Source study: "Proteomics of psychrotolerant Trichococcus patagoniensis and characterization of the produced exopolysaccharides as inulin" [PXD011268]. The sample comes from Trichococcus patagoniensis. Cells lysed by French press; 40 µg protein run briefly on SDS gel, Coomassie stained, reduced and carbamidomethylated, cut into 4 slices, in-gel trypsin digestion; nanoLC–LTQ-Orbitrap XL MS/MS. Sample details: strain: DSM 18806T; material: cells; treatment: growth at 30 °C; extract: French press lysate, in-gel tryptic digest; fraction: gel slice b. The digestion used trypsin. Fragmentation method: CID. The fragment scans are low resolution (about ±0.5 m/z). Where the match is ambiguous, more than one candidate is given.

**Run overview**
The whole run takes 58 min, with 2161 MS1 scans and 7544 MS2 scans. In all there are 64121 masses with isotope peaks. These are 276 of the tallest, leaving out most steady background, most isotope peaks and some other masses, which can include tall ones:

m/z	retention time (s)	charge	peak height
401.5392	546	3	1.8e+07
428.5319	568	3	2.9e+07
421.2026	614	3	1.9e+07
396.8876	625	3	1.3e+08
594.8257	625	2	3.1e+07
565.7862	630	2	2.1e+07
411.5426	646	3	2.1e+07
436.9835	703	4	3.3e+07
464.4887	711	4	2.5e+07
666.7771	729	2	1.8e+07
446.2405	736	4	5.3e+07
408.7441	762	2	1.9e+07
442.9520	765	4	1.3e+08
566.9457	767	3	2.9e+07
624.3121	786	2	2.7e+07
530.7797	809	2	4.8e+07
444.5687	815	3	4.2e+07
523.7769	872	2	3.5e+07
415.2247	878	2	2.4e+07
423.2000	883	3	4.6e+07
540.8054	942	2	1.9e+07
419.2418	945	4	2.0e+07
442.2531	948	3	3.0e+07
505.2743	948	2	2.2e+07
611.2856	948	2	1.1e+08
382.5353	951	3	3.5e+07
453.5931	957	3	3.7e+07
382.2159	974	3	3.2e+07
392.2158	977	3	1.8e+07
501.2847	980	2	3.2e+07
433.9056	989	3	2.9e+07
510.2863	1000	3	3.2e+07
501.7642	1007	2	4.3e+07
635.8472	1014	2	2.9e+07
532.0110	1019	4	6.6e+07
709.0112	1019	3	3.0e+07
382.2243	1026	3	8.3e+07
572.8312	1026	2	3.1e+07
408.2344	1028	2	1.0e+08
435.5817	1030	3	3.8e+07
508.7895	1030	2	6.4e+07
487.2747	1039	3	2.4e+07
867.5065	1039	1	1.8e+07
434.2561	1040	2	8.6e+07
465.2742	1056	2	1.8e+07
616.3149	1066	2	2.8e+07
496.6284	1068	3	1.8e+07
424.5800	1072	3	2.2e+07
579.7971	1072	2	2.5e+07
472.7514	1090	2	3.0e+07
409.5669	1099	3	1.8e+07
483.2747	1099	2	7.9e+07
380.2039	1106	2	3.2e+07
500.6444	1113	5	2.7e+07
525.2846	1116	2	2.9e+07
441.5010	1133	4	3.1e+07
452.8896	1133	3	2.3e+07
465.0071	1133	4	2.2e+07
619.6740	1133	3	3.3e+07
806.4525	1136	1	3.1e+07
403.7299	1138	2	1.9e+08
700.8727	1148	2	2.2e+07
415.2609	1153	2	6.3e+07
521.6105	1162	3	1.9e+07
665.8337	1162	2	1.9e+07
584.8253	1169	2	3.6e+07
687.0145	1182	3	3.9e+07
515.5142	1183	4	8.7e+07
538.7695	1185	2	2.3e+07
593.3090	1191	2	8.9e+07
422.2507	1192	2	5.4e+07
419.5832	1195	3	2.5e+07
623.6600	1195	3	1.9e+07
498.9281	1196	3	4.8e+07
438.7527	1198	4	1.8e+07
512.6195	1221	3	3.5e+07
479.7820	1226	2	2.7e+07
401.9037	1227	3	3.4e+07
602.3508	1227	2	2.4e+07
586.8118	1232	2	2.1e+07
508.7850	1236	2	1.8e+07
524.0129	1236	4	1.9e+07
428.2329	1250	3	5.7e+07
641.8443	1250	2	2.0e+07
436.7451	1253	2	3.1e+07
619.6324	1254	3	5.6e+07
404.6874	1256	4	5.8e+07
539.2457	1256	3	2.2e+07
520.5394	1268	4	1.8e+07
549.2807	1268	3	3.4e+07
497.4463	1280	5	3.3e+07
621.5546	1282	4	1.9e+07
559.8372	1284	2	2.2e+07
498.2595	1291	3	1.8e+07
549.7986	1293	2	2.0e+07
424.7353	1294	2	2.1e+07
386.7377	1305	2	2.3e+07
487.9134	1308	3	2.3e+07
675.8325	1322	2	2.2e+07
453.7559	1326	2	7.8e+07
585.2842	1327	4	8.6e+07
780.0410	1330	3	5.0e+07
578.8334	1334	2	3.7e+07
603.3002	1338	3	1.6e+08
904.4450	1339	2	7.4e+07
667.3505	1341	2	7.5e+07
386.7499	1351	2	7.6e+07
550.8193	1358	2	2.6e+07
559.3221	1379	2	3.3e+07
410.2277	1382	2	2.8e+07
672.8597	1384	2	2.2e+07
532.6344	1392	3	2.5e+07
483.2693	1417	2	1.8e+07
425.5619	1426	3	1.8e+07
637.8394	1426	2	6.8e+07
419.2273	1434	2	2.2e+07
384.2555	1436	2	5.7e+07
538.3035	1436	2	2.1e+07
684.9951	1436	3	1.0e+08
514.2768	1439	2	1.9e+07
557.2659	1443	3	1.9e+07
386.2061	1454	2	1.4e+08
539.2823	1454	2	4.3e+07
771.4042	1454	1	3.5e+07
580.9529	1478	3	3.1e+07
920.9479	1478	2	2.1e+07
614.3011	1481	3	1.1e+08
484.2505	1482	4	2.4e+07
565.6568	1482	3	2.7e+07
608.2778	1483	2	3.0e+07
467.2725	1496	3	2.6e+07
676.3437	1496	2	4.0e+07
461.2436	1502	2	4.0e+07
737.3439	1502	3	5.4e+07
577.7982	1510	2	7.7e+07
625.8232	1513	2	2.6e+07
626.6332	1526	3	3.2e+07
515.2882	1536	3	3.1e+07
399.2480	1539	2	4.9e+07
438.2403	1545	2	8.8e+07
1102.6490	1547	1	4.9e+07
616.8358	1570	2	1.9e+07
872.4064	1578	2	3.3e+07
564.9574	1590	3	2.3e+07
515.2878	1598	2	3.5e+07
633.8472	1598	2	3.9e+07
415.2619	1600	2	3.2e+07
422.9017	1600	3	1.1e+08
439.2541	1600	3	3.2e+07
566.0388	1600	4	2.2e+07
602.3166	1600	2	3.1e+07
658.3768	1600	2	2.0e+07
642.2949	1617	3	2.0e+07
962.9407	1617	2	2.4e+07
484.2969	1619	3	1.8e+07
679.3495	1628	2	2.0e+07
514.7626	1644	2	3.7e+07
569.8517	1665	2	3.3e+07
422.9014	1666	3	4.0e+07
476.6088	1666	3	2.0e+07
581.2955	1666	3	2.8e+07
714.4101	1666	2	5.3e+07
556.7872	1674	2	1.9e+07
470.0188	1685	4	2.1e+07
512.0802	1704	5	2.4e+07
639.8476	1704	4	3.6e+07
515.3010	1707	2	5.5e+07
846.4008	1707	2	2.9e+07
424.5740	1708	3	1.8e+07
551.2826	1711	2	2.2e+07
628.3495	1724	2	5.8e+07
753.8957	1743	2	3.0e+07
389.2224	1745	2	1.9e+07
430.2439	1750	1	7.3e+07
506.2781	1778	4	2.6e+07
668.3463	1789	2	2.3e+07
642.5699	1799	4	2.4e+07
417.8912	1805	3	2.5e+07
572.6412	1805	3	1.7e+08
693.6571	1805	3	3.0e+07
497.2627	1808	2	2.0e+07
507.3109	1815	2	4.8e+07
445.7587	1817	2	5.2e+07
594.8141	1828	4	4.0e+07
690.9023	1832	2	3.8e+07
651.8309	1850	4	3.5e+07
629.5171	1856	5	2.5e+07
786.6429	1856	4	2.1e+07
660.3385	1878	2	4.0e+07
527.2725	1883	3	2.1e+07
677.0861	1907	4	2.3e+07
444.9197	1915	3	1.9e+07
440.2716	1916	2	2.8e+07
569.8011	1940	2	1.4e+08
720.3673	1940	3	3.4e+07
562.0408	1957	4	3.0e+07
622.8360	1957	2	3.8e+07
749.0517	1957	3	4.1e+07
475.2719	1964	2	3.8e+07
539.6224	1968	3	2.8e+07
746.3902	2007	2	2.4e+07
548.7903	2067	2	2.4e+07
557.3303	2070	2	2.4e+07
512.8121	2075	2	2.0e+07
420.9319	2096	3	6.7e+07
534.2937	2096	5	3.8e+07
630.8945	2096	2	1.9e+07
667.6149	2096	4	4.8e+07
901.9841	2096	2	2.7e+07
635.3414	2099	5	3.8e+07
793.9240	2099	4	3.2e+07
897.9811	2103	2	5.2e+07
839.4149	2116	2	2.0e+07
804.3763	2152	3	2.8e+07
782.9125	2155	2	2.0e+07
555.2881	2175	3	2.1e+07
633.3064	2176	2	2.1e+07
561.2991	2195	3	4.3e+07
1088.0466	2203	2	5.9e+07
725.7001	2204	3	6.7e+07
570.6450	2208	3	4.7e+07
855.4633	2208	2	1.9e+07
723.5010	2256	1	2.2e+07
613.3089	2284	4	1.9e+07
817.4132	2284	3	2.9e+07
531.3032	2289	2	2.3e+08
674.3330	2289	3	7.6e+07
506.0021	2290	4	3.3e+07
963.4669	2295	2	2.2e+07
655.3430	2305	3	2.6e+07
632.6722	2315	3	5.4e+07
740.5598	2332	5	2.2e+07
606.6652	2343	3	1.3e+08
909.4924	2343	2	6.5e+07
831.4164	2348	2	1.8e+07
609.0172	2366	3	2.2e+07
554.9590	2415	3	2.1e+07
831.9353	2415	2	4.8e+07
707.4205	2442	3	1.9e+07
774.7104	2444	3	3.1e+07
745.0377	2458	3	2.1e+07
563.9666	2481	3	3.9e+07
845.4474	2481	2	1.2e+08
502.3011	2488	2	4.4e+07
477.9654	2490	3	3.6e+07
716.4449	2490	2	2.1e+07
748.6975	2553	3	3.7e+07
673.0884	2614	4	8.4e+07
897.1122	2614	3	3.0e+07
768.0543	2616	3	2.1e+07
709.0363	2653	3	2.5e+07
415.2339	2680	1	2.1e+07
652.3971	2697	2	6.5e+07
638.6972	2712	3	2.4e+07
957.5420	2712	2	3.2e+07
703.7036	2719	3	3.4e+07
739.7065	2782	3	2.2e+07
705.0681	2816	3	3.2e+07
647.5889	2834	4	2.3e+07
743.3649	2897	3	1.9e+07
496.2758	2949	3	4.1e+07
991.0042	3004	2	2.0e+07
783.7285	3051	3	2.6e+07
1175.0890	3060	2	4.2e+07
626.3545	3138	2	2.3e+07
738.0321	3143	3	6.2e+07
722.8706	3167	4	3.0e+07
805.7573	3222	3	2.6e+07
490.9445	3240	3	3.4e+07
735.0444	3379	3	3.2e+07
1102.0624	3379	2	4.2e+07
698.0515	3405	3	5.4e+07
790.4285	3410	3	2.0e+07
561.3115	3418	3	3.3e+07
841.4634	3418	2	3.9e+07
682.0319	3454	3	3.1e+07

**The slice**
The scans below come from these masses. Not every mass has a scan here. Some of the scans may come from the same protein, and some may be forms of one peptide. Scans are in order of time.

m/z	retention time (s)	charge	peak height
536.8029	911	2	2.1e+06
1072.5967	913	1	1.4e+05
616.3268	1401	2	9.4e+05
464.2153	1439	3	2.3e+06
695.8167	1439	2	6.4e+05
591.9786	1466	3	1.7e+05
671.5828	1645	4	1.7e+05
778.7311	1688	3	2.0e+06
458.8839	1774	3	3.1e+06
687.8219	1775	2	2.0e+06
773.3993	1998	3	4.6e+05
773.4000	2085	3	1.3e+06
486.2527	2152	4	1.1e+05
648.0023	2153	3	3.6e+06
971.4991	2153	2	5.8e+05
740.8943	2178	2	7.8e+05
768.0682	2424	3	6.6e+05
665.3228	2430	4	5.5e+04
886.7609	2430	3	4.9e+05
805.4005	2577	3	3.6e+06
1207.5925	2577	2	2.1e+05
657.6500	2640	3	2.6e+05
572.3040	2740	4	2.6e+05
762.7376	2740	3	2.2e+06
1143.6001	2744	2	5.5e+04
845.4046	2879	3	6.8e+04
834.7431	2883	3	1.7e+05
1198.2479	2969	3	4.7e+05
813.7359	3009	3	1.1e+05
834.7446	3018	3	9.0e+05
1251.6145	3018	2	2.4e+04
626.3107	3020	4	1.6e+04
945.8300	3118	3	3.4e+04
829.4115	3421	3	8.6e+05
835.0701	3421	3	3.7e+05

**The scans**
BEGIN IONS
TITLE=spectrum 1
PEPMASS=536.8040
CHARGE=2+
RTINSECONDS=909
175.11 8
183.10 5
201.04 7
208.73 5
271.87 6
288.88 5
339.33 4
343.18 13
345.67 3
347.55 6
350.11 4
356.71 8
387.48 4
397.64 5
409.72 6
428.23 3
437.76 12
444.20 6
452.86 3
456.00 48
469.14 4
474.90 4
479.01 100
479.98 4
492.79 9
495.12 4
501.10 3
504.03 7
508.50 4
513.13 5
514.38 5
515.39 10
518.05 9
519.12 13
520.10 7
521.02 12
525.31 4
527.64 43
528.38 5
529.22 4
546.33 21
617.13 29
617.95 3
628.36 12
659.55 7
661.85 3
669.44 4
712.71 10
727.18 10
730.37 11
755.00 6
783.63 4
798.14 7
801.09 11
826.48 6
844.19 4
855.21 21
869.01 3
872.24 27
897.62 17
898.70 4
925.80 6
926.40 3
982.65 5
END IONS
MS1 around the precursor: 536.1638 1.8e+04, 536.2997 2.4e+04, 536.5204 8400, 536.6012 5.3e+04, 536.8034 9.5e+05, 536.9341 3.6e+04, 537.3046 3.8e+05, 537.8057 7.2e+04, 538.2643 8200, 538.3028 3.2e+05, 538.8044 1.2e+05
Matched peaks: 288.88 is y3 +AAK, 546.33 is y5 +EQ, 617.13 is y6 +A, 730.37 is y7 +I, 801.09 is y8 +A, 872.24 is y9 +A, 343.18 is b4, 456.00 is b5 +I, 855.21 is b9, 926.40 is b10 +A, 356.71 is y7-18^2, 527.64 is precursor-18^2, 617.95 is y6 13C
Candidate peptides:
  VTAAIAEQAAK	confident, 99%
Protein: Acetylornithine aminotransferase (argD, A0A2T5IIL7)

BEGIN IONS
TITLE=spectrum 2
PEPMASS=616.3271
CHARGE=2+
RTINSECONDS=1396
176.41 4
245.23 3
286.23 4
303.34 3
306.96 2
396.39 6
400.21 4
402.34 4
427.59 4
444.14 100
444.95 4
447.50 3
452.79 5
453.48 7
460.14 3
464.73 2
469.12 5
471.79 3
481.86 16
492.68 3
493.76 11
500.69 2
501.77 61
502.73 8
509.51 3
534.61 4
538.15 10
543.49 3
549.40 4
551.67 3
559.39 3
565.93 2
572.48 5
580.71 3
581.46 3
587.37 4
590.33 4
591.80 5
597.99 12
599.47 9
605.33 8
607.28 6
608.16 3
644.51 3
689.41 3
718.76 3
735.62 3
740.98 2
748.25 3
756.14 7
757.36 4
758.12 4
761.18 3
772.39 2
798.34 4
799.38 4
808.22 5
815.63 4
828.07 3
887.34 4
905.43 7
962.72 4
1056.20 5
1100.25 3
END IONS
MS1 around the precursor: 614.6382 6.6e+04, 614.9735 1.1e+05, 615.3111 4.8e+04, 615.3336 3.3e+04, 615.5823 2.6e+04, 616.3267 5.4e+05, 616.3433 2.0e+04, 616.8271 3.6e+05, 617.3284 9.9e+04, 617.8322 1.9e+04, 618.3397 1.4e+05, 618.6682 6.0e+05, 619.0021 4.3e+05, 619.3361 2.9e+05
Matched peaks: nothing assigned
Candidate peptides: no reliable match

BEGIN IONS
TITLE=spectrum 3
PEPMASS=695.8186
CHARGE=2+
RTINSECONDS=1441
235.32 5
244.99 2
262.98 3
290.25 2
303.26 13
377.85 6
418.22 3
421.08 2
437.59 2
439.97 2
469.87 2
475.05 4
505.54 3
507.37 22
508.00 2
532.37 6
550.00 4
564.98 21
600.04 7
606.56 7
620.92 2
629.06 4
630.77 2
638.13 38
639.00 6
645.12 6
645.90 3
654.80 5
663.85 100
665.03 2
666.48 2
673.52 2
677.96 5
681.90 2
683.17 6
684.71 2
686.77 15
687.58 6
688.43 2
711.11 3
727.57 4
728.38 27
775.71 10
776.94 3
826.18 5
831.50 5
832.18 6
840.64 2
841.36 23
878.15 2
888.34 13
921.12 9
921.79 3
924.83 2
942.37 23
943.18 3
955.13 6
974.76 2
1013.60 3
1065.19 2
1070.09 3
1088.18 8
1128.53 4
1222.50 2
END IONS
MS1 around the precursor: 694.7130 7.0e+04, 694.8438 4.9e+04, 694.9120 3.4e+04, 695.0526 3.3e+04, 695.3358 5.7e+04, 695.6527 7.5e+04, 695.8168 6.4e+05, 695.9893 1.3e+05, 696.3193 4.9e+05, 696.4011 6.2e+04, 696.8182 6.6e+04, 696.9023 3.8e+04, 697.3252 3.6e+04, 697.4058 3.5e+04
Matched peaks: 303.26 is y2 +RK, 418.22 is y3 +D, 728.38 is y5 +YM(+15.99), 841.36 is y6 +L, 942.37 is y7 +T, 1013.60 is y8 +A, 507.37 is y8^2, 1128.53 is y9 +D, 638.13 is y10^2 +F, 262.98 is b2 +DF, 377.85 is b3 +D, 550.00 is b5 +AT, 826.18 is b7 +LY, 1088.18 is b9 +M(+15.99)D, 244.99 is b2-18, 645.12 is b6-18, 564.98 is y9^2 or y4, 686.77 is precursor-18^2, 943.18 is y7 13C
Candidate peptides:
  DFDATLYM(+15.99)DRK	confident, 99%
Protein: 3-oxoacyl-[acyl-carrier-protein] synthase 2 (C8U37_10974, A0A2T5IKG9)

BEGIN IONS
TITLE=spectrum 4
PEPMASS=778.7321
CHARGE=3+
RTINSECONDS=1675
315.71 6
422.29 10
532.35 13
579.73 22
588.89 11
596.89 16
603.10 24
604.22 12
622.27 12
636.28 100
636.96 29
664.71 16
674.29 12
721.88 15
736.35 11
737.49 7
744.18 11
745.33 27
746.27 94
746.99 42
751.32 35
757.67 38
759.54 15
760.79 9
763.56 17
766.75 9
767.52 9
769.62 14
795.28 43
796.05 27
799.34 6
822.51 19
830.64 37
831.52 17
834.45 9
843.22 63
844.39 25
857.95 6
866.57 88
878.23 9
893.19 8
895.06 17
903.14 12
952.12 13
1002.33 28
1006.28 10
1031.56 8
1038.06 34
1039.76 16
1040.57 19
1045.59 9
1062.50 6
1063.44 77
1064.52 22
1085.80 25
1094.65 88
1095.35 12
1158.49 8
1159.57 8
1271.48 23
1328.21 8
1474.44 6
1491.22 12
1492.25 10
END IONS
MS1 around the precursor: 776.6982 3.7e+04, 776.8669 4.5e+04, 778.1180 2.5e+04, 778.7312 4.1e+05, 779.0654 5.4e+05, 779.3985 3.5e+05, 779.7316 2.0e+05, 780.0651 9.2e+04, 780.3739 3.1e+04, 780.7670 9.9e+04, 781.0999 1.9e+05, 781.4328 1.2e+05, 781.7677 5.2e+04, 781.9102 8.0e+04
Matched peaks: 603.10 is y6, 674.29 is y7 +A, 745.33 is y8 +A, 1006.28 is y10 +NM(+15.99), 1063.44 is y11 +G, 532.35 is y11^2, 588.89 is y12^2 +I, 1039.76 is y20^2, 1158.49 is b10, 1271.48 is b11 +I, 636.28 is b11^2, 664.71 is b12^2 +G, 721.88 is b13^2 +N, 795.28 is b14^2 +M(+15.99), 830.64 is b15^2 +A, 866.57 is b16^2 +A, 895.06 is b17^2 +G, 952.12 is b18^2 +N, 1002.33 is b19^2 +T, 1038.06 is b20^2 +A, 1094.65 is b21^2 +I, 579.73 is b10^2 or y12-18^2, 604.22 is y6 13C, 1064.52 is y11 13C
Candidate peptides:
  RVPPM(+31.99)FVPMAIGNM(+15.99)AAGNTAIK	possible, 50%
  RVPPMFVPM(+31.99)AIGNM(+15.99)AAGNTAIK	unlikely, 30%
Protein: 3-oxoacyl-[acyl-carrier-protein] synthase 2 (C8U37_10974, A0A2T5IKG9)

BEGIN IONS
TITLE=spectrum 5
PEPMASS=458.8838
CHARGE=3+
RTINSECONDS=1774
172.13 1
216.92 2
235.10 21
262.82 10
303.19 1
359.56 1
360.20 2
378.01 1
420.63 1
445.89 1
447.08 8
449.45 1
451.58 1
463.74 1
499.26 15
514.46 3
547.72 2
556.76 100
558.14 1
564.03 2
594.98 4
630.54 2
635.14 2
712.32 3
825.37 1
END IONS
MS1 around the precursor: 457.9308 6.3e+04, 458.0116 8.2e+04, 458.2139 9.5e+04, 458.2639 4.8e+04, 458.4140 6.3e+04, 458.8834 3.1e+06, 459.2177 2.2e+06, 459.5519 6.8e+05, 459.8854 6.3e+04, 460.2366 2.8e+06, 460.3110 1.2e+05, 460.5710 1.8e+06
Relative to scan 3, this peptide measures about 15.99 Da lighter. Recurring here: scan 3's b2. Shifted by that mass, divided by the ion's charge: that scan's y5 to 712.32, y6 to 825.37, y8^2 to 499.26.
Matched peaks: 712.32 is y5, 825.37 is y6 +L, 499.26 is y8^2 +AT, 556.76 is y9^2 +D, 262.82 is b2 +DF, 360.20 is b3-18, 235.10 is a2
Candidate peptides:
  DFDATLYMDRK	confident, 99%
Protein: 3-oxoacyl-[acyl-carrier-protein] synthase 2 (C8U37_10974, A0A2T5IKG9)

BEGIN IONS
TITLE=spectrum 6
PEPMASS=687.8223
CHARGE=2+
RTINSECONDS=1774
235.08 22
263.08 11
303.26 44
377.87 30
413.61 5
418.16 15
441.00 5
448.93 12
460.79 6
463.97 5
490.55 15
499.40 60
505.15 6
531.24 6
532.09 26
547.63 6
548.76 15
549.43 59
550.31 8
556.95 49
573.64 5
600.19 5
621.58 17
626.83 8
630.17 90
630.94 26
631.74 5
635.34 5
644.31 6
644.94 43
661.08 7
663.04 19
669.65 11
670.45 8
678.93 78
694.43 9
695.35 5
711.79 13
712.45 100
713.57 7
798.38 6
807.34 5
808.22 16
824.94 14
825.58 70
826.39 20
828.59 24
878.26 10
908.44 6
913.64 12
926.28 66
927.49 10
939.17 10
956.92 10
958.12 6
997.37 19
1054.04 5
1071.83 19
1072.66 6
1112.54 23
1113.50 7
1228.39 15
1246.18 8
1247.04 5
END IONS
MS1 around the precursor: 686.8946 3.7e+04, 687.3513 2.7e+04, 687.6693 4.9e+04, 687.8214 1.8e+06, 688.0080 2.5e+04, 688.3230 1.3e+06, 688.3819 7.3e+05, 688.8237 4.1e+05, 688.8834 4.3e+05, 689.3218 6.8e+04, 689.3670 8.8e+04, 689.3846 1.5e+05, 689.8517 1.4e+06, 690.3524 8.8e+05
Same neutral mass as scan 5, in a different charge state and at about the same time. The peaks in common include that scan's b2, y5, y6, y8^2 and y9^2.
Matched peaks: 303.26 is y2 +RK, 418.16 is y3 +D, 549.43 is y4 +M, 712.45 is y5 +Y, 825.58 is y6 +L, 926.28 is y7 +T, 463.97 is y7^2, 997.37 is y8 +A, 499.40 is y8^2, 1112.54 is y9 +D, 556.95 is y9^2, 630.17 is y10^2 +F, 263.08 is b2 +DF, 377.87 is b3 +D, 448.93 is b4 +A, 663.04 is b6 +TL, 1228.39 is b10, 531.24 is y4-18, 807.34 is y6-18, 908.44 is y7-18, 235.08 is a2, 635.34 is a6, 798.38 is a7, 532.09 is b5-18 or y4-17, 808.22 is b7-18 or y6-17, 678.93 is precursor-18^2, 713.57 is y5 13C, 1113.50 is y9 13C
Candidate peptides:
  DFDATLYMDRK	confident, 99%
Protein: 3-oxoacyl-[acyl-carrier-protein] synthase 2 (C8U37_10974, A0A2T5IKG9)

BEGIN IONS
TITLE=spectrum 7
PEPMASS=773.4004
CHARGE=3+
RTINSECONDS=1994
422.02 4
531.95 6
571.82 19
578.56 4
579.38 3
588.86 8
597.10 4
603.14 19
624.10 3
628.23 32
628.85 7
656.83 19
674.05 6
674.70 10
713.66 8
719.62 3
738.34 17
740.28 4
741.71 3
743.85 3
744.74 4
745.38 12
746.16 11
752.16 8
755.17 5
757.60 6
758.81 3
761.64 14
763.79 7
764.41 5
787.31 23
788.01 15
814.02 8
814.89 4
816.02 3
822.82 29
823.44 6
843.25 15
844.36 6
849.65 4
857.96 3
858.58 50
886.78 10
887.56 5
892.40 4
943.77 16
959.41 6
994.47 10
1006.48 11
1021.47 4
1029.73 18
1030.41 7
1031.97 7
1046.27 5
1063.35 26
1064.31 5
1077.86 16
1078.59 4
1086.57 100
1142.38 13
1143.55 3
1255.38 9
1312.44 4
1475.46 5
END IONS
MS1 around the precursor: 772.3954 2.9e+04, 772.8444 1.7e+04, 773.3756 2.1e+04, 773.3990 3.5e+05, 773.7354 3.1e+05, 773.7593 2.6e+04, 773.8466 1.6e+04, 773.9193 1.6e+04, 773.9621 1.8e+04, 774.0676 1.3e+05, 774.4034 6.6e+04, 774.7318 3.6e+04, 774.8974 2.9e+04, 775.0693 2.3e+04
Matched peaks: 603.14 is y6, 745.38 is y8 +AA, 892.40 is y9 +M(+15.99), 1006.48 is y10 +N, 1063.35 is y11 +G, 588.86 is y12^2 +I, 624.10 is y13^2 +A, 1475.46 is y15 +PM, 738.34 is y15^2, 788.01 is y16^2 +V, 1031.97 is y20^2, 597.10 is b5, 843.25 is b7 +FV, 1142.38 is b10 +PMA, 571.82 is b10^2, 1255.38 is b11 +I, 628.23 is b11^2, 1312.44 is b12 +G, 656.83 is b12^2, 713.66 is b13^2 +N, 787.31 is b14^2 +M(+15.99), 822.82 is b15^2 +A, 858.58 is b16^2 +A, 886.78 is b17^2 +G, 943.77 is b18^2 +N, 994.47 is b19^2 +T, 1029.73 is b20^2 +A, 1086.57 is b21^2 +I, 1077.86 is b21-17^2 or b21-18^2, 844.36 is b7 13C, 1064.31 is y11 13C, 1143.55 is b10 13C
Candidate peptides:
  RVPPM(+15.99)FVPMAIGNM(+15.99)AAGNTAIK	confident, 99%
Protein: 3-oxoacyl-[acyl-carrier-protein] synthase 2 (C8U37_10974, A0A2T5IKG9)

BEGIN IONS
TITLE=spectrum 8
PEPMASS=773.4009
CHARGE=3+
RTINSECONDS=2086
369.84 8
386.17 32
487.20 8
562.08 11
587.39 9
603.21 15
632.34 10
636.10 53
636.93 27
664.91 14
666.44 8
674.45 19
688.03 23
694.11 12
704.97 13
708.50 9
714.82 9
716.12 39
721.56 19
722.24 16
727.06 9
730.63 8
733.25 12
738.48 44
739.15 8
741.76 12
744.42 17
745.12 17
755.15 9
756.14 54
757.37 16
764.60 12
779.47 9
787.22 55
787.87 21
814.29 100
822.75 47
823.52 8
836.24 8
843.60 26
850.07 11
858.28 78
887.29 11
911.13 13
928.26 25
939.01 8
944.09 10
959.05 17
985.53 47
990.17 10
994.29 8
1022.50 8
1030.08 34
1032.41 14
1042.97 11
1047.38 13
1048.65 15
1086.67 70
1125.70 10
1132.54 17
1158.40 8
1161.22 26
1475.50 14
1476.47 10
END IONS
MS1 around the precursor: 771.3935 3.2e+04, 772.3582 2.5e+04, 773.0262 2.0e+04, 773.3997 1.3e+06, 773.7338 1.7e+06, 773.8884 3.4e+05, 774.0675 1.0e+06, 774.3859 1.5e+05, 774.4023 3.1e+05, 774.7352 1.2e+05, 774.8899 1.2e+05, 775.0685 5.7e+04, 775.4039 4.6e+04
Same precursor as scan 7, but 2 min later. A modification may sit on another residue here, which would move the fragments between the two sites. Recurring here: that scan's b16^2, b18^2, b19^2, b20^2, b21^2, y6, y15^2 and y20^2.
Matched peaks: 603.21 is y6, 674.45 is y7 +A, 1047.38 is y11, 738.48 is y15^2, 1032.41 is y20^2, 744.42 is b6, 843.60 is b7 +V, 636.10 is b11^2, 664.91 is b12^2 +G, 722.24 is b13^2 +N, 822.75 is b15^2 +MA, 858.28 is b16^2 +A, 887.29 is b17^2 +G, 944.09 is b18^2 +N, 994.29 is b19^2 +T, 1030.08 is b20^2 +A, 1086.67 is b21^2 +I, 985.53 is b19-18^2, 787.87 is y16^2 or b14^2
Candidate peptides:
  RVPPM(+15.99)FVPM(+15.99)AIGNMAAGNTAIK	confident, 99%
Protein: 3-oxoacyl-[acyl-carrier-protein] synthase 2 (C8U37_10974, A0A2T5IKG9)

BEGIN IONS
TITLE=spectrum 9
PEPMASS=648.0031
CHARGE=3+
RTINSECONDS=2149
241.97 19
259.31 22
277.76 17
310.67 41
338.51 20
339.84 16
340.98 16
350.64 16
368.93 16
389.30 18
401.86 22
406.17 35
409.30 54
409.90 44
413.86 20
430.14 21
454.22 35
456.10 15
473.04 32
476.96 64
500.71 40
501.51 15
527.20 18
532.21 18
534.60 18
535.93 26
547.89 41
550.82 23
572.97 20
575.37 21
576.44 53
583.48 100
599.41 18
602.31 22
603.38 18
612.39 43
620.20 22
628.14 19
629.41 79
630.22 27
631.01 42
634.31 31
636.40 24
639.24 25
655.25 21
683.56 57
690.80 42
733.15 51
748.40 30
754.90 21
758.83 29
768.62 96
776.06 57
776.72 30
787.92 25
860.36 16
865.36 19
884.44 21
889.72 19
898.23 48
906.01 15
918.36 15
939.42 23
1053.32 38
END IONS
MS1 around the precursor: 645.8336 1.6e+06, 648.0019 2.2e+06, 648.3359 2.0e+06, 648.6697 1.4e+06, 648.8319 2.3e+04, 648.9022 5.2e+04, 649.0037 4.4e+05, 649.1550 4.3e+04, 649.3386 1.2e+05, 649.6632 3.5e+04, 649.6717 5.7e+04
Matched peaks: 406.17 is y3 +C(+57.02)VK, 476.96 is y4 +A, 576.44 is y5 +V, 776.06 is y7 +EA, 939.42 is b10, 1053.32 is b12 +GG, 527.20 is b12^2, 683.56 is b15^2 +IEA, 733.15 is b16^2 +V, 768.62 is b17^2 +A, 898.23 is b19^2 +C(+57.02)V, 639.24 is b14-18^2
Candidate peptides:
  SMTGHLLGAAGGIEAVAC(+57.02)VK	probable, 90%
Protein: 3-oxoacyl-[acyl-carrier-protein] synthase 2 (C8U37_10974, A0A2T5IKG9)

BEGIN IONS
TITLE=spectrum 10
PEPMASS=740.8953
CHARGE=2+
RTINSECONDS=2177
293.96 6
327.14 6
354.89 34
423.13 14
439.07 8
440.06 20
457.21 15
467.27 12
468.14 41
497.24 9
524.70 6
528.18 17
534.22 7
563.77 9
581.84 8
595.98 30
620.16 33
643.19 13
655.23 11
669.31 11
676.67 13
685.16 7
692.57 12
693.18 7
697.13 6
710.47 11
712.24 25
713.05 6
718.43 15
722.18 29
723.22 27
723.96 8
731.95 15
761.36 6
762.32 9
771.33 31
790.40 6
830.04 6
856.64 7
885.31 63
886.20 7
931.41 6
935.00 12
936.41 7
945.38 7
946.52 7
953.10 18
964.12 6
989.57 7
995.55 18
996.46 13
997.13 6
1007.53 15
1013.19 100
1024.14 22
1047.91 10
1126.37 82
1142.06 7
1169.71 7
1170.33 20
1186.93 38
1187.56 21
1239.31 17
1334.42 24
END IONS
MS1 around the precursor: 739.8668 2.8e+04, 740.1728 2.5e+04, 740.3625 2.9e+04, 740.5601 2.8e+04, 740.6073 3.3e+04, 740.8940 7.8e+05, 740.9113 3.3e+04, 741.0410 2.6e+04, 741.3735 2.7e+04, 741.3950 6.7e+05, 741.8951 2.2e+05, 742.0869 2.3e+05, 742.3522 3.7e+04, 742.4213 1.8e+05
Matched peaks: 293.96 is y2 +FK, 457.21 is y3 +Y, 528.18 is y4 +A, 643.19 is y5 +D, 771.33 is y6 +Q, 885.31 is y7 +N, 1013.19 is y8 +Q, 1126.37 is y9 +L, 563.77 is y9^2, 1239.31 is y10 +L, 620.16 is y10^2, 676.67 is y11^2 +L, 354.89 is b4, 468.14 is b5 +L, 595.98 is b6 +Q, 953.10 is b9 +NQD, 1024.14 is b10 +A, 1187.56 is b11 +Y, 1334.42 is b12 +F, 439.07 is y3-18, 693.18 is b7-17, 936.41 is b9-17, 1170.33 is b11-17, 327.14 is a4, 440.06 is a5 or y3-17, 731.95 is precursor-18^2, 886.20 is y7 13C
Candidate peptides:
  AGLLLQNQDAYFK	confident, 99%
Protein: DNA repair protein RadA (radA, A0A2T5IJI1)

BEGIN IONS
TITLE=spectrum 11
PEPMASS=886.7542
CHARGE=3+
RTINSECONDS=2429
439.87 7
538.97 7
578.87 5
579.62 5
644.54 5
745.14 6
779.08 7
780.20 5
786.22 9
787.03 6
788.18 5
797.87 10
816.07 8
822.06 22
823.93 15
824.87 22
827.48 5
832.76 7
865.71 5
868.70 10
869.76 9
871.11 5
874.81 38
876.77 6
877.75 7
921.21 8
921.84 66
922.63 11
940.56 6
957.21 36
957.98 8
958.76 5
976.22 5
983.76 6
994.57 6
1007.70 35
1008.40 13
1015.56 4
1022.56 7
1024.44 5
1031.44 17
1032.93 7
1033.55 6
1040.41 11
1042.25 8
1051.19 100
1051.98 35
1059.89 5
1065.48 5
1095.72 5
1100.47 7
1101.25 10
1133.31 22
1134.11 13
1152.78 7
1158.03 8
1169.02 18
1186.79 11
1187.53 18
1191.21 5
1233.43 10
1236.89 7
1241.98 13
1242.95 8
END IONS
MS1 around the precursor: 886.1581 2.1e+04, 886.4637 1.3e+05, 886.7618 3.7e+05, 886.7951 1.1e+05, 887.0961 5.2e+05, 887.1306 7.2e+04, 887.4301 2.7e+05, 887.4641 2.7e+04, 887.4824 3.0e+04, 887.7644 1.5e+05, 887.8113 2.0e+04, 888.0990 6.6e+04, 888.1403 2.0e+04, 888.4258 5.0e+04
Matched peaks: 994.57 is y9, 1065.48 is y10 +A, 1007.70 is y19^2, 1051.19 is y20^2 +S, 797.87 is b16^2, 940.56 is b19^2 +ATN, 1040.41 is b21^2 +SI, 1169.02 is b24^2 +GEA, 1187.53 is b12-17, 823.93 is b17-18^2, 1031.44 is b21-18^2
Candidate peptides:
  FGAKGPSMDIVTAC(+57.02)ASATNSIGEAFR	probable, 90%
Protein: 3-oxoacyl-[acyl-carrier-protein] synthase 2 (C8U37_10974, A0A2T5IKG9)

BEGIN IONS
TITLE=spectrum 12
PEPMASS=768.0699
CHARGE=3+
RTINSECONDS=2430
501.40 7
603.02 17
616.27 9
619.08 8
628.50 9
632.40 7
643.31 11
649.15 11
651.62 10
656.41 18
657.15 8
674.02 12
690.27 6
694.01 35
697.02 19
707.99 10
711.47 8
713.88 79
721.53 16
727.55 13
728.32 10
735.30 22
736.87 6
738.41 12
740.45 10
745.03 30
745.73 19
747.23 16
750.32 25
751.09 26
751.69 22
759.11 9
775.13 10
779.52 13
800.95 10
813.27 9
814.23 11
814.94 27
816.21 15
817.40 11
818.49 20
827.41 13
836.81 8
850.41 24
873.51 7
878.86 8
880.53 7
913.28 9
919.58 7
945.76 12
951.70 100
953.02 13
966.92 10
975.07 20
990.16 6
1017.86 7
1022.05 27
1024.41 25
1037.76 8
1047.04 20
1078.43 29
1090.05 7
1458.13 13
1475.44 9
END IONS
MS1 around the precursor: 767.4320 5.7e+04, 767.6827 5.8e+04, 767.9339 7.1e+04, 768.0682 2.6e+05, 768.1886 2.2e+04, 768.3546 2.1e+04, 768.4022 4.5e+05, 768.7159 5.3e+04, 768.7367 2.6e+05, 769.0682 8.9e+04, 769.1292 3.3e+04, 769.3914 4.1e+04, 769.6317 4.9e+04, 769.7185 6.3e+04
Compared with scan 7, the neutral mass is about 15.99 Da lighter. The peaks in common include scan 7's b11^2, b13^2, y6, y8, y15 and y15^2. Moved by the same mass, divided by the ion's charge: that scan's b15^2 to 814.94, b16^2 to 850.41, b17^2 to 878.86, b20^2 to 1022.05, b21^2 to 1078.43.
Matched peaks: 603.02 is y6, 674.02 is y7 +A, 745.03 is y8 +A, 990.16 is y10 +NM, 616.27 is y13^2 +AIG, 1475.44 is y15 +PM(+15.99), 738.41 is y15^2, 975.07 is y19^2, 628.50 is b11^2, 713.88 is b13^2 +GN, 814.94 is b15^2 +MA, 850.41 is b16^2 +A, 878.86 is b17^2 +G, 1022.05 is b20^2 +NTA, 1078.43 is b21^2 +I, 619.08 is b11-18^2, 657.15 is y7-17 or b12^2
Candidate peptides:
  RVPPMFVPM(+15.99)AIGNMAAGNTAIK	confident, 99%
Protein: 3-oxoacyl-[acyl-carrier-protein] synthase 2 (C8U37_10974, A0A2T5IKG9)

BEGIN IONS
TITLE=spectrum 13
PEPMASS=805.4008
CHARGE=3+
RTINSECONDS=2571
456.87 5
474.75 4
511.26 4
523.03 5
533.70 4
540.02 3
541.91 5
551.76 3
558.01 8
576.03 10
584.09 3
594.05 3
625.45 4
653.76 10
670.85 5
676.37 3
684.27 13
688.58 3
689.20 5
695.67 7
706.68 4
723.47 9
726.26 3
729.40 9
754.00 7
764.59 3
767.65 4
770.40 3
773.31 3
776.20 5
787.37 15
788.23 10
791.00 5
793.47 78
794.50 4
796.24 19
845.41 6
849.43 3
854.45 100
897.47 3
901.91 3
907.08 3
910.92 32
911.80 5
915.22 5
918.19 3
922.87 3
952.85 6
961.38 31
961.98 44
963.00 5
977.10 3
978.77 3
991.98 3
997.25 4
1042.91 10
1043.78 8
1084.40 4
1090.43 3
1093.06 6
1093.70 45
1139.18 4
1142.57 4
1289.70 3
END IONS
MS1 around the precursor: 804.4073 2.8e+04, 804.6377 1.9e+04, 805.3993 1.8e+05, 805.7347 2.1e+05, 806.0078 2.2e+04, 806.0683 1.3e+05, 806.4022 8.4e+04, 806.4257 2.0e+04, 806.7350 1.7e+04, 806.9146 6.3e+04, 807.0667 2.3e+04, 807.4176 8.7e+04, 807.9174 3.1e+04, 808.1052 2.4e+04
Matched peaks: 625.45 is y11^2, 653.76 is y12^2 +G, 754.00 is y14^2 +SL, 854.45 is y16^2 +SN, 910.92 is y17^2 +L, 961.98 is y18^2 +T, 1042.91 is y19^2 +Y, 1093.70 is y20^2 +T, 729.40 is y20^3, 723.47 is y20-18^3
Candidate peptides:
  EVTYTLSNSLGFGGHNAVLC(+57.02)FK	confident, 99%
Protein: 3-oxoacyl-[acyl-carrier-protein] synthase 2 (C8U37_10974, A0A2T5IKG9)

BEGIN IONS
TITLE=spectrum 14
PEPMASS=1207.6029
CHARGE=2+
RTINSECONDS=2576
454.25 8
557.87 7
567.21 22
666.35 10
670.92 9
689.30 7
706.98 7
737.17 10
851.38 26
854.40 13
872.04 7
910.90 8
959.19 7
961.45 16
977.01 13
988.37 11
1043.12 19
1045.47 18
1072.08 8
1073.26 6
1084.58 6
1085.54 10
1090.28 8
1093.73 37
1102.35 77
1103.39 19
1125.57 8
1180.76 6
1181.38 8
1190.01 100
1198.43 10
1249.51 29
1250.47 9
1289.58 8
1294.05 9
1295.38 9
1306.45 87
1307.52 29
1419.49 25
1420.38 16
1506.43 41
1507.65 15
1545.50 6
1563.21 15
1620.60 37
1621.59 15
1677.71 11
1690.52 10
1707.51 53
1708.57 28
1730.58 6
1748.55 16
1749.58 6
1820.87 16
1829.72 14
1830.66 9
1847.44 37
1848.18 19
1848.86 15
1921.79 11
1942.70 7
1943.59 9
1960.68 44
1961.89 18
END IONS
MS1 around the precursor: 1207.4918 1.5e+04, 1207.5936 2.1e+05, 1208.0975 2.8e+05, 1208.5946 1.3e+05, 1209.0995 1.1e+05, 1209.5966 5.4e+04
Same neutral mass as scan 13, in a different charge state and at about the same time. The peaks in common include scan 13's y16^2, y17^2, y19^2 and y20^2.
Matched peaks: 454.25 is y3 +C(+57.02)FK, 567.21 is y4 +L, 666.35 is y5 +V, 737.17 is y6 +A, 851.38 is y7 +N, 988.37 is y8 +H, 1045.47 is y9 +G, 1102.35 is y10 +G, 1249.51 is y11 +F, 1306.45 is y12 +G, 1419.49 is y13 +L, 1506.43 is y14 +S, 1620.60 is y15 +N, 1707.51 is y16 +S, 854.40 is y16^2, 1820.87 is y17 +L, 910.90 is y17^2, 1921.79 is y18 +T, 961.45 is y18^2, 1043.12 is y19^2 +Y, 1093.73 is y20^2 +T, 706.98 is b6, 1677.71 is b16, 1748.55 is b17 +A, 1847.44 is b18 +V, 1960.68 is b19 +L, 689.30 is b6-18, 1090.28 is b10-18, 1295.38 is b12-17, 1545.50 is b15-18, 1730.58 is b17-18, 1829.72 is b18-18, 1942.70 is b19-18, 1198.43 is precursor-18^2, 1103.39 is y10 13C, 1250.47 is y11 13C, 1307.52 is y12 13C, 1420.38 is y13 13C, 1621.59 is y15 13C, 1708.57 is y16 13C, 1749.58 is b17 13C
Candidate peptides:
  EVTYTLSNSLGFGGHNAVLC(+57.02)FK	confident, 99%
Protein: 3-oxoacyl-[acyl-carrier-protein] synthase 2 (C8U37_10974, A0A2T5IKG9)

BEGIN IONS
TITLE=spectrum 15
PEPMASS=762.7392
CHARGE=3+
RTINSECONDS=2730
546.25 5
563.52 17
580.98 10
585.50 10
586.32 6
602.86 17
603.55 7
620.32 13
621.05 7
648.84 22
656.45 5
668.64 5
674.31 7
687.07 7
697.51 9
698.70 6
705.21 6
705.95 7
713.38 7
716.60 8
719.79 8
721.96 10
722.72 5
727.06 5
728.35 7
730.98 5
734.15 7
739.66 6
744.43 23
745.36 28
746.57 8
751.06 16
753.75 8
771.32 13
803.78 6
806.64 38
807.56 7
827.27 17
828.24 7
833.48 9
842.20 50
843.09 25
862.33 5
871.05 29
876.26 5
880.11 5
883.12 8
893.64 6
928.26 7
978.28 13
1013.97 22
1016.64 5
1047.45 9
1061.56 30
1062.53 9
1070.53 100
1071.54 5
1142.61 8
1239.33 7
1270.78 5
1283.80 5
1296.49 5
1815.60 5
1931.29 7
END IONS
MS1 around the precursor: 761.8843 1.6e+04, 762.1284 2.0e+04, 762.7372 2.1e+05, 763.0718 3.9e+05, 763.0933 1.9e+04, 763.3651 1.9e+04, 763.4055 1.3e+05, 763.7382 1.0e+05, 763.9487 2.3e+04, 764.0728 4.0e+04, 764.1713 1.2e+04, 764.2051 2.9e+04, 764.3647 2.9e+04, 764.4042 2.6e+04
Relative to scan 12, this peptide measures about 15.99 Da lighter. Shared peaks include that scan's y7 and y8. Moved by the same mass, divided by the ion's charge: scan 12's b11^2 to 620.32, b13^2 to 705.95, b15^2 to 806.64, b16^2 to 842.20, b17^2 to 871.05.
Matched peaks: 546.25 is y5, 674.31 is y7 +AG, 745.36 is y8 +A, 876.26 is y9 +M, 1047.45 is y11 +GN, 827.27 is b7, 563.52 is b10^2 +PMA, 1239.33 is b11 +I, 620.32 is b11^2, 1296.49 is b12 +G, 648.84 is b12^2, 705.95 is b13^2 +N, 771.32 is b14^2 +M, 806.64 is b15^2 +A, 842.20 is b16^2 +A, 871.05 is b17^2 +G, 978.28 is b19^2 +NT, 1013.97 is b20^2 +A, 1070.53 is b21^2 +I, 833.48 is b16-18^2, 1061.56 is b21-18^2, 580.98 is y12^2 or b5, 828.24 is b7 13C
Candidate peptides:
  RVPPMFVPMAIGNMAAGNTAIK	confident, 99%
Protein: 3-oxoacyl-[acyl-carrier-protein] synthase 2 (C8U37_10974, A0A2T5IKG9)

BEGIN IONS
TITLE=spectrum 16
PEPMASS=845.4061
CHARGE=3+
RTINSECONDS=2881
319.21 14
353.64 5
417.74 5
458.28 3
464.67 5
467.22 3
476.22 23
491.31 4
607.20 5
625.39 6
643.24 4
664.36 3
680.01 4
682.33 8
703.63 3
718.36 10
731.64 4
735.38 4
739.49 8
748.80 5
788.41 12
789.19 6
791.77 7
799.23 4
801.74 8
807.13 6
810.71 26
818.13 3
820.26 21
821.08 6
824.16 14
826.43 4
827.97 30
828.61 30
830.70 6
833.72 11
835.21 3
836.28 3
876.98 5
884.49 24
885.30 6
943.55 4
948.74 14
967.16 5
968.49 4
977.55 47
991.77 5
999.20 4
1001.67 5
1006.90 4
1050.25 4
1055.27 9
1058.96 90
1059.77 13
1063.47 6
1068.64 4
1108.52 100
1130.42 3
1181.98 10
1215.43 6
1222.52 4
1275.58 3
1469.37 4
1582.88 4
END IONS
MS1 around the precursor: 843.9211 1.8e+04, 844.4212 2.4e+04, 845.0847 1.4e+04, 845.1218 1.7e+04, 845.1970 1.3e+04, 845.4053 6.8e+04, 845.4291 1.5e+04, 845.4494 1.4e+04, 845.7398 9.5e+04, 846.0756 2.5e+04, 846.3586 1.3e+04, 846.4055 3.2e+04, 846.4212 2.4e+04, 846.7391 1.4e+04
Matched peaks: 625.39 is y5, 735.38 is y12^2, 1582.88 is y13 +I, 820.26 is y14^2 +G, 884.49 is y16^2 +GA, 948.74 is y17^2 +E, 977.55 is y18^2 +G, 1058.96 is y19^2 +M(+31.99), 1108.52 is y20^2 +V, 739.49 is y20^3, 1181.98 is y21^2 +F, 788.41 is y21^3, 319.21 is b3 +NGF, 824.16 is b8
Candidate peptides:
  NGFVM(+31.99)GEGAGILM(+15.99)LENLDHALER	probable, 90%
Protein: 3-oxoacyl-[acyl-carrier-protein] synthase 2 (C8U37_10974, A0A2T5IKG9)

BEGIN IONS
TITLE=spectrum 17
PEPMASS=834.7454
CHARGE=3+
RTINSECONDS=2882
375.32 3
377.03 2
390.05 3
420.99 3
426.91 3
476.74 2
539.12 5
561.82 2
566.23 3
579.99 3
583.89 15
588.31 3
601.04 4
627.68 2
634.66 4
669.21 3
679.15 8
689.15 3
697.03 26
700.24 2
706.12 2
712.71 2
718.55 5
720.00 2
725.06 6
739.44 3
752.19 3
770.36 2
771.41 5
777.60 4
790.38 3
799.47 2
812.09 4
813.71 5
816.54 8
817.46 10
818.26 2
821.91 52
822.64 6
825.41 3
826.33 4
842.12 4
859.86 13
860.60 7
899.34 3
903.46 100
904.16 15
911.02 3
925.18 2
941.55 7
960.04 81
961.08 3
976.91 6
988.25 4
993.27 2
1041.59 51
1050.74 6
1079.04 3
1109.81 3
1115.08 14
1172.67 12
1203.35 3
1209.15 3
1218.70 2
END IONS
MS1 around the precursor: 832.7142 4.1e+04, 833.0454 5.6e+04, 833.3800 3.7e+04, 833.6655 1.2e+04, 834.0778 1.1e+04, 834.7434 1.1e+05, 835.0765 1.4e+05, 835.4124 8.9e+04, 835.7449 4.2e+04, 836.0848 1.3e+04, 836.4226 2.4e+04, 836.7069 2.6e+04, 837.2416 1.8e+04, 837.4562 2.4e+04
Matched peaks: 821.91 is y14^2, 903.46 is y15^2 +Y, 960.04 is y16^2 +I, 1041.59 is y17^2 +Y, 1115.08 is y18^2 +F, 1172.67 is y19^2 +D, 420.99 is b4, 583.89 is b5 +Y, 697.03 is b6 +I, 679.15 is b6-18, 842.12 is b7-18
Candidate peptides:
  GTDFYIYPETDIDAIRNTIER	probable, 90%
Protein: DNA repair protein RadA (radA, A0A2T5IJI1)

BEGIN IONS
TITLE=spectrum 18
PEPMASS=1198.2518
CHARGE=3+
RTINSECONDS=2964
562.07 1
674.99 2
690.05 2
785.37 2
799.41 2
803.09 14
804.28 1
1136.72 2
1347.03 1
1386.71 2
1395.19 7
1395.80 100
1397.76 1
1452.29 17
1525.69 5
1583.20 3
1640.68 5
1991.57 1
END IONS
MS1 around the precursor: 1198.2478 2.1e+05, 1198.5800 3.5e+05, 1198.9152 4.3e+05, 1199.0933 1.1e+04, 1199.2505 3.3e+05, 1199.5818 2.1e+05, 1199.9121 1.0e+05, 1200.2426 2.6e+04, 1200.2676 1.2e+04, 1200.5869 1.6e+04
Matched peaks: 799.41 is y7, 1395.80 is y25^2, 1452.29 is y26^2 +L, 1583.20 is y28^2 +DF, 1640.68 is y29^2 +D, 690.05 is b6, 803.09 is b7 +L, 804.28 is b7 13C
Candidate peptides:
  AIQDDFLPPTIGFQVADEGC(+57.02)DLDYIPNVGREK	possible, 60%
Protein: 3-oxoacyl-[acyl-carrier-protein] synthase 2 (C8U37_10974, A0A2T5IKG9), if the peptide is right

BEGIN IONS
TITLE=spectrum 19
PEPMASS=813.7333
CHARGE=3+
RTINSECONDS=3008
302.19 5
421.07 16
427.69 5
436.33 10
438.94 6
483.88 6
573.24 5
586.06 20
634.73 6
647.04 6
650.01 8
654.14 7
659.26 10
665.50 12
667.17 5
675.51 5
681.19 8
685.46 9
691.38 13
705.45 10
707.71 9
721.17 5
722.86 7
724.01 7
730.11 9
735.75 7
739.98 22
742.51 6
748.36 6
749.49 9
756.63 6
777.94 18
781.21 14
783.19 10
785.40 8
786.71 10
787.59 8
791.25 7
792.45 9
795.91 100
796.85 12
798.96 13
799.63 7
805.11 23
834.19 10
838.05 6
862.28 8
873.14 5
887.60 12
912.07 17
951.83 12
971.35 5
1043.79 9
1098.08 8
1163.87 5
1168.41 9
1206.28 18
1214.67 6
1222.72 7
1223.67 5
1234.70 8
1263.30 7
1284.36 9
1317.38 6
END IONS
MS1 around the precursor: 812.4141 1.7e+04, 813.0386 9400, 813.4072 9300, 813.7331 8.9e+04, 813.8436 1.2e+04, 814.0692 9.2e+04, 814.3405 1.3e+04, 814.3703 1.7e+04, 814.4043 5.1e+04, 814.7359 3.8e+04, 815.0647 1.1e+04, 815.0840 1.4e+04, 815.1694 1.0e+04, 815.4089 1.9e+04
Matched peaks: nothing assigned
Candidate peptides: no confident match

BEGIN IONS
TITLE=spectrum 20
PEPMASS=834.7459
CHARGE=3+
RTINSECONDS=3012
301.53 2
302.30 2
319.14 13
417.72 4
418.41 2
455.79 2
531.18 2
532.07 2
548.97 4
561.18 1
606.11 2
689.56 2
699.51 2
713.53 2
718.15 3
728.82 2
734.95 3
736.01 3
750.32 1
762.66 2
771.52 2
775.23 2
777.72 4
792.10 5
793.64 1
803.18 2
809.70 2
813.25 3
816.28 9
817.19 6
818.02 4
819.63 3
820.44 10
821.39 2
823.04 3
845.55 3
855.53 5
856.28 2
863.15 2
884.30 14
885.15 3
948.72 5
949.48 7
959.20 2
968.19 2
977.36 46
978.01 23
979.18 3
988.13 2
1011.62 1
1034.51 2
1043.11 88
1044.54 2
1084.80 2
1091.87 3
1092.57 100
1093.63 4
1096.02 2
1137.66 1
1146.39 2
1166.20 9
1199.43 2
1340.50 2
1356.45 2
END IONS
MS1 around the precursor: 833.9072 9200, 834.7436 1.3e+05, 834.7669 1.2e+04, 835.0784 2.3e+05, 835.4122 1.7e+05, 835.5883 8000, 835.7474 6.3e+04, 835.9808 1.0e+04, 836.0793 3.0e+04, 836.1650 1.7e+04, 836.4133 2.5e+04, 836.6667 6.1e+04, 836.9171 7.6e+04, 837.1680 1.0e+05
Relative to scan 16, the neutral mass is about 31.98 Da lighter. Recurring here: that scan's b3, y14^2, y16^2, y17^2 and y18^2. Shifted by that mass, divided by the ion's charge: that scan's b8 to 792.10, y20^2 to 1092.57, y21^2 to 1166.20, y21^3 to 777.72.
Matched peaks: 1356.45 is y11, 820.44 is y14^2 +GIL, 884.30 is y16^2 +GA, 948.72 is y17^2 +E, 977.36 is y18^2 +G, 1092.57 is y20^2 +VM, 1166.20 is y21^2 +F, 777.72 is y21^3, 319.14 is b3 +NGF, 548.97 is b5 +VM, 734.95 is b7 +GE, 792.10 is b8 +G, 863.15 is b9 +A, 1146.39 is b12 +GIL, 532.07 is b5-17, 718.15 is b7-17, 816.28 is b16-18^2, 1043.11 is y19^2 or b20^2
Candidate peptides:
  NGFVMGEGAGILM(+15.99)LENLDHALER	probable, 90%
Protein: 3-oxoacyl-[acyl-carrier-protein] synthase 2 (C8U37_10974, A0A2T5IKG9)

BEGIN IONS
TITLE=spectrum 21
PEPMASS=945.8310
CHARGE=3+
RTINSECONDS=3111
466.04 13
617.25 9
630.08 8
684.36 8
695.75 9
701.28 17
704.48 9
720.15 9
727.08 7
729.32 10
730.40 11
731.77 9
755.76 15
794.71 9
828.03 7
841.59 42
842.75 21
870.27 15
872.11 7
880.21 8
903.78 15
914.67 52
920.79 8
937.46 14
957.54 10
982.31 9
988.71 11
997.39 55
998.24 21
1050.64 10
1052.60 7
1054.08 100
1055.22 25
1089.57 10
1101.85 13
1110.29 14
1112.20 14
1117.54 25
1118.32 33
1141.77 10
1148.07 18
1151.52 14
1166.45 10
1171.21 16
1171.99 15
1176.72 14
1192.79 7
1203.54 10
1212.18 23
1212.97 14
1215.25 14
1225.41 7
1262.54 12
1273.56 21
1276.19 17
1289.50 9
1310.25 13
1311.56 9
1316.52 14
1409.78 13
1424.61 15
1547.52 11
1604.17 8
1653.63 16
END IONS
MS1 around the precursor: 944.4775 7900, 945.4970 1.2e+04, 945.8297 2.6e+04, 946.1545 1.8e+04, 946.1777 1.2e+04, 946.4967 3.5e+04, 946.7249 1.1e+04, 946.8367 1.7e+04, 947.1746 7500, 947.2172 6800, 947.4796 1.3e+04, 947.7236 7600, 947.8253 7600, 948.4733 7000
Matched peaks: 617.25 is y6, 1311.56 is y11, 841.59 is y15^2, 997.39 is y18^2 +TPL, 1054.08 is y19^2 +I, 1089.57 is y20^2 +A, 727.08 is y20^3, 1118.32 is y21^2 +G, 1212.18 is y23^2 +GM, 1262.54 is y24^2 +T, 729.32 is b8, 1052.60 is b20^2, 1110.29 is b21^2 +D, 1316.52 is b25^2, 704.48 is b15-18^2
Candidate peptides:
  VVITGMGAITPLGNTVTEYWDGIKN(+0.98)GK	likely, 70%
  VVITGMGAITPLGN(+0.98)TVTEYWDGIKNGK	unlikely, 15%
Protein: 3-oxoacyl-[acyl-carrier-protein] synthase 2 (C8U37_10974, A0A2T5IKG9)

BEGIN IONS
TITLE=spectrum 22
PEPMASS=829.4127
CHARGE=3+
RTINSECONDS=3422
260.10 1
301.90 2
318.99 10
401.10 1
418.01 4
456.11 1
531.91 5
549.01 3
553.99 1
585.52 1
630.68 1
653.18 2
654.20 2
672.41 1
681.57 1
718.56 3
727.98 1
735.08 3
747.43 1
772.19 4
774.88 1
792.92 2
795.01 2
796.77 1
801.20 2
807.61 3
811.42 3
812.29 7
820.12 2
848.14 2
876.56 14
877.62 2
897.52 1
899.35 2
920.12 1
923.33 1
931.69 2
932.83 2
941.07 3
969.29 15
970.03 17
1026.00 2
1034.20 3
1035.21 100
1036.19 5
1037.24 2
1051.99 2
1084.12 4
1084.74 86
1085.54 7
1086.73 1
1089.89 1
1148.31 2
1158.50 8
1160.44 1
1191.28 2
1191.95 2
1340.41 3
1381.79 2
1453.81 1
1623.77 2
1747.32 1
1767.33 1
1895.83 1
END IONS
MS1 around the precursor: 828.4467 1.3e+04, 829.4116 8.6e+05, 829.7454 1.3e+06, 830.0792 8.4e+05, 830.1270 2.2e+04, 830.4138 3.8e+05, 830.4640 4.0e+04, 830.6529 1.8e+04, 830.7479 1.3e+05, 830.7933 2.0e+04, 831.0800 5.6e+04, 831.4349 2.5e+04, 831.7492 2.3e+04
Relative to scan 20, the neutral mass is about 16.00 Da lighter. Shared peaks include scan 20's b3, b5 and b7. Moved by the same mass, divided by the ion's charge: that scan's y11 to 1340.41, y14^2 to 812.29, y16^2 to 876.56, y17^2 to 941.07, y18^2 to 969.29.
Matched peaks: 1340.41 is y11, 812.29 is y14^2 +GIL, 876.56 is y16^2 +GA, 941.07 is y17^2 +E, 969.29 is y18^2 +G, 1084.74 is y20^2 +VM, 1158.50 is y21^2 +F, 772.19 is y21^3, 318.99 is b3 +NGF, 418.01 is b4 +V, 549.01 is b5 +M, 735.08 is b7 +GE, 1026.00 is y19-18^2, 301.90 is b3-17, 1035.21 is b20^2 or y19^2
Candidate peptides:
  NGFVMGEGAGILMLENLDHALER	confident, 99%
Protein: 3-oxoacyl-[acyl-carrier-protein] synthase 2 (C8U37_10974, A0A2T5IKG9)

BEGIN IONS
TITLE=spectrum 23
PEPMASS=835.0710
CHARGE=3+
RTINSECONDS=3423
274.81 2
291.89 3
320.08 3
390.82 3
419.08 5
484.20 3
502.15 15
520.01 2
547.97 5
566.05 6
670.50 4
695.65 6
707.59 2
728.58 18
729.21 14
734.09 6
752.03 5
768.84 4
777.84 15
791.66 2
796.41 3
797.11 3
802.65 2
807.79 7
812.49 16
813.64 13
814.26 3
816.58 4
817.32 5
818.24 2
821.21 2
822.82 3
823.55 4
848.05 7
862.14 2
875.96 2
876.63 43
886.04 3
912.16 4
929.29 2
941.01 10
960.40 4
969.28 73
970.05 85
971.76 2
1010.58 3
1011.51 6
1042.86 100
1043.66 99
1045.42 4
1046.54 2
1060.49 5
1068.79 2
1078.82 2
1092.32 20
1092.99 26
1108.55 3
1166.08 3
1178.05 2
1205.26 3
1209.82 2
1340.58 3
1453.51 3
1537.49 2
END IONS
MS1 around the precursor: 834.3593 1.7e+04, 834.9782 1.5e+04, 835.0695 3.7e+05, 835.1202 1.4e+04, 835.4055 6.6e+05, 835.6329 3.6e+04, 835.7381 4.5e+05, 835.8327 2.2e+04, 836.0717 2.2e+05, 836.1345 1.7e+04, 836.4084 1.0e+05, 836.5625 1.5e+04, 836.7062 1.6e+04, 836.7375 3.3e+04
Against scan 20, the neutral mass is about 0.98 Da heavier. The peaks in common include that scan's y20^2, y21^2 and y21^3.
Matched peaks: 484.20 is y8^2, 1340.58 is y11 +MLE, 1453.51 is y12 +L, 812.49 is y14^2 +GI, 848.05 is y15^2 +A, 876.63 is y16^2 +G, 941.01 is y17^2 +E, 969.28 is y18^2 +G, 1042.86 is y19^2 +M(+15.99), 1092.99 is y20^2 +V, 728.58 is y20^3, 1166.08 is y21^2 +F, 777.84 is y21^3, 320.08 is b3 +N(+0.98)GF, 419.08 is b4 +V, 566.05 is b5 +M(+15.99), 752.03 is b7 +GE, 768.84 is b15^2, 734.09 is b7-18, 862.14 is b9-18
Candidate peptides:
  N(+0.98)GFVM(+15.99)GEGAGILMLENLDHALER	confident, 98%
Protein: 3-oxoacyl-[acyl-carrier-protein] synthase 2 (C8U37_10974, A0A2T5IKG9)

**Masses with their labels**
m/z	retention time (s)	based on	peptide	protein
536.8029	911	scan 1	VTAAIAEQAAK	argD
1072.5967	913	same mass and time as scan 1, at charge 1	VTAAIAEQAAK	argD
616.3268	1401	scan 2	unknown	-
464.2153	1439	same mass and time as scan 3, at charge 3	DFDATLYM(+15.99)DRK	3-oxoacyl-[acyl-carrier-protein] synthase 2 (A0A2T5IKG9)
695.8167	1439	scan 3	DFDATLYM(+15.99)DRK	3-oxoacyl-[acyl-carrier-protein] synthase 2 (A0A2T5IKG9)
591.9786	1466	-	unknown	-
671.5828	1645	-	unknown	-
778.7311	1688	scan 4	RVPPM(+31.99)FVPMAIGNM(+15.99)AAGNTAIK (site uncertain)	3-oxoacyl-[acyl-carrier-protein] synthase 2 (A0A2T5IKG9)
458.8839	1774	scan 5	DFDATLYMDRK	3-oxoacyl-[acyl-carrier-protein] synthase 2 (A0A2T5IKG9)
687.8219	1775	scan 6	DFDATLYMDRK	3-oxoacyl-[acyl-carrier-protein] synthase 2 (A0A2T5IKG9)
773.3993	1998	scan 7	RVPPM(+15.99)FVPMAIGNM(+15.99)AAGNTAIK	3-oxoacyl-[acyl-carrier-protein] synthase 2 (A0A2T5IKG9)
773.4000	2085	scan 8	RVPPM(+15.99)FVPM(+15.99)AIGNMAAGNTAIK	3-oxoacyl-[acyl-carrier-protein] synthase 2 (A0A2T5IKG9)
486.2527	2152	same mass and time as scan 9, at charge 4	SMTGHLLGAAGGIEAVAC(+57.02)VK	3-oxoacyl-[acyl-carrier-protein] synthase 2 (A0A2T5IKG9)
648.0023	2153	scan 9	SMTGHLLGAAGGIEAVAC(+57.02)VK	3-oxoacyl-[acyl-carrier-protein] synthase 2 (A0A2T5IKG9)
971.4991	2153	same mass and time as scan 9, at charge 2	SMTGHLLGAAGGIEAVAC(+57.02)VK	3-oxoacyl-[acyl-carrier-protein] synthase 2 (A0A2T5IKG9)
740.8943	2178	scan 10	AGLLLQNQDAYFK	radA
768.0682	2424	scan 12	RVPPMFVPM(+15.99)AIGNMAAGNTAIK	3-oxoacyl-[acyl-carrier-protein] synthase 2 (A0A2T5IKG9)
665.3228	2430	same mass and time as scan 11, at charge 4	FGAKGPSMDIVTAC(+57.02)ASATNSIGEAFR	3-oxoacyl-[acyl-carrier-protein] synthase 2 (A0A2T5IKG9)
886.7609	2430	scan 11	FGAKGPSMDIVTAC(+57.02)ASATNSIGEAFR	3-oxoacyl-[acyl-carrier-protein] synthase 2 (A0A2T5IKG9)
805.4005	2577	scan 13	EVTYTLSNSLGFGGHNAVLC(+57.02)FK	3-oxoacyl-[acyl-carrier-protein] synthase 2 (A0A2T5IKG9)
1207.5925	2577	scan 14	EVTYTLSNSLGFGGHNAVLC(+57.02)FK	3-oxoacyl-[acyl-carrier-protein] synthase 2 (A0A2T5IKG9)
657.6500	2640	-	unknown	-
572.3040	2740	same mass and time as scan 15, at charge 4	RVPPMFVPMAIGNMAAGNTAIK	3-oxoacyl-[acyl-carrier-protein] synthase 2 (A0A2T5IKG9)
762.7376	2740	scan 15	RVPPMFVPMAIGNMAAGNTAIK	3-oxoacyl-[acyl-carrier-protein] synthase 2 (A0A2T5IKG9)
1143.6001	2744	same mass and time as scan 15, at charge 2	RVPPMFVPMAIGNMAAGNTAIK	3-oxoacyl-[acyl-carrier-protein] synthase 2 (A0A2T5IKG9)
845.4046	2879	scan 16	NGFVM(+31.99)GEGAGILM(+15.99)LENLDHALER	3-oxoacyl-[acyl-carrier-protein] synthase 2 (A0A2T5IKG9)
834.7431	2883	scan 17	GTDFYIYPETDIDAIRNTIER	radA
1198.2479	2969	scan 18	AIQDDFLPPTIGFQVADEGC(+57.02)DLDYIPNVGREK (uncertain)	3-oxoacyl-[acyl-carrier-protein] synthase 2 (A0A2T5IKG9), if the peptide is right
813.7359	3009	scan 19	unknown	-
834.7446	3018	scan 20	NGFVMGEGAGILM(+15.99)LENLDHALER	3-oxoacyl-[acyl-carrier-protein] synthase 2 (A0A2T5IKG9)
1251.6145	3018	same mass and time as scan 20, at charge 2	NGFVMGEGAGILM(+15.99)LENLDHALER	3-oxoacyl-[acyl-carrier-protein] synthase 2 (A0A2T5IKG9)
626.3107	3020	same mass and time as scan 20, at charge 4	NGFVMGEGAGILM(+15.99)LENLDHALER	3-oxoacyl-[acyl-carrier-protein] synthase 2 (A0A2T5IKG9)
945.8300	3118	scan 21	VVITGMGAITPLGNTVTEYWDGIKN(+0.98)GK (site uncertain)	3-oxoacyl-[acyl-carrier-protein] synthase 2 (A0A2T5IKG9)
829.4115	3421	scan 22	NGFVMGEGAGILMLENLDHALER	3-oxoacyl-[acyl-carrier-protein] synthase 2 (A0A2T5IKG9)
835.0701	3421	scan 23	N(+0.98)GFVM(+15.99)GEGAGILMLENLDHALER	3-oxoacyl-[acyl-carrier-protein] synthase 2 (A0A2T5IKG9)

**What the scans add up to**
- Scans 3, 4, 5, 6, 7, 8, 9, 11, 12, 13, 14, 15, 16, 20, 21, 22 and 23: 7 peptides of 3-oxoacyl-[acyl-carrier-protein] synthase 2 (C8U37_10974, A0A2T5IKG9). These scans cover residues 4-30, 54-64, 127-174, 225-247, 334-353 and 386-407 of its 411 residues. Scan 18 may belong here too.
- Scans 10 and 17: 2 peptides of DNA repair protein RadA (radA, A0A2T5IJI1). These scans cover residues 145-165 and 346-358 of its 460 residues.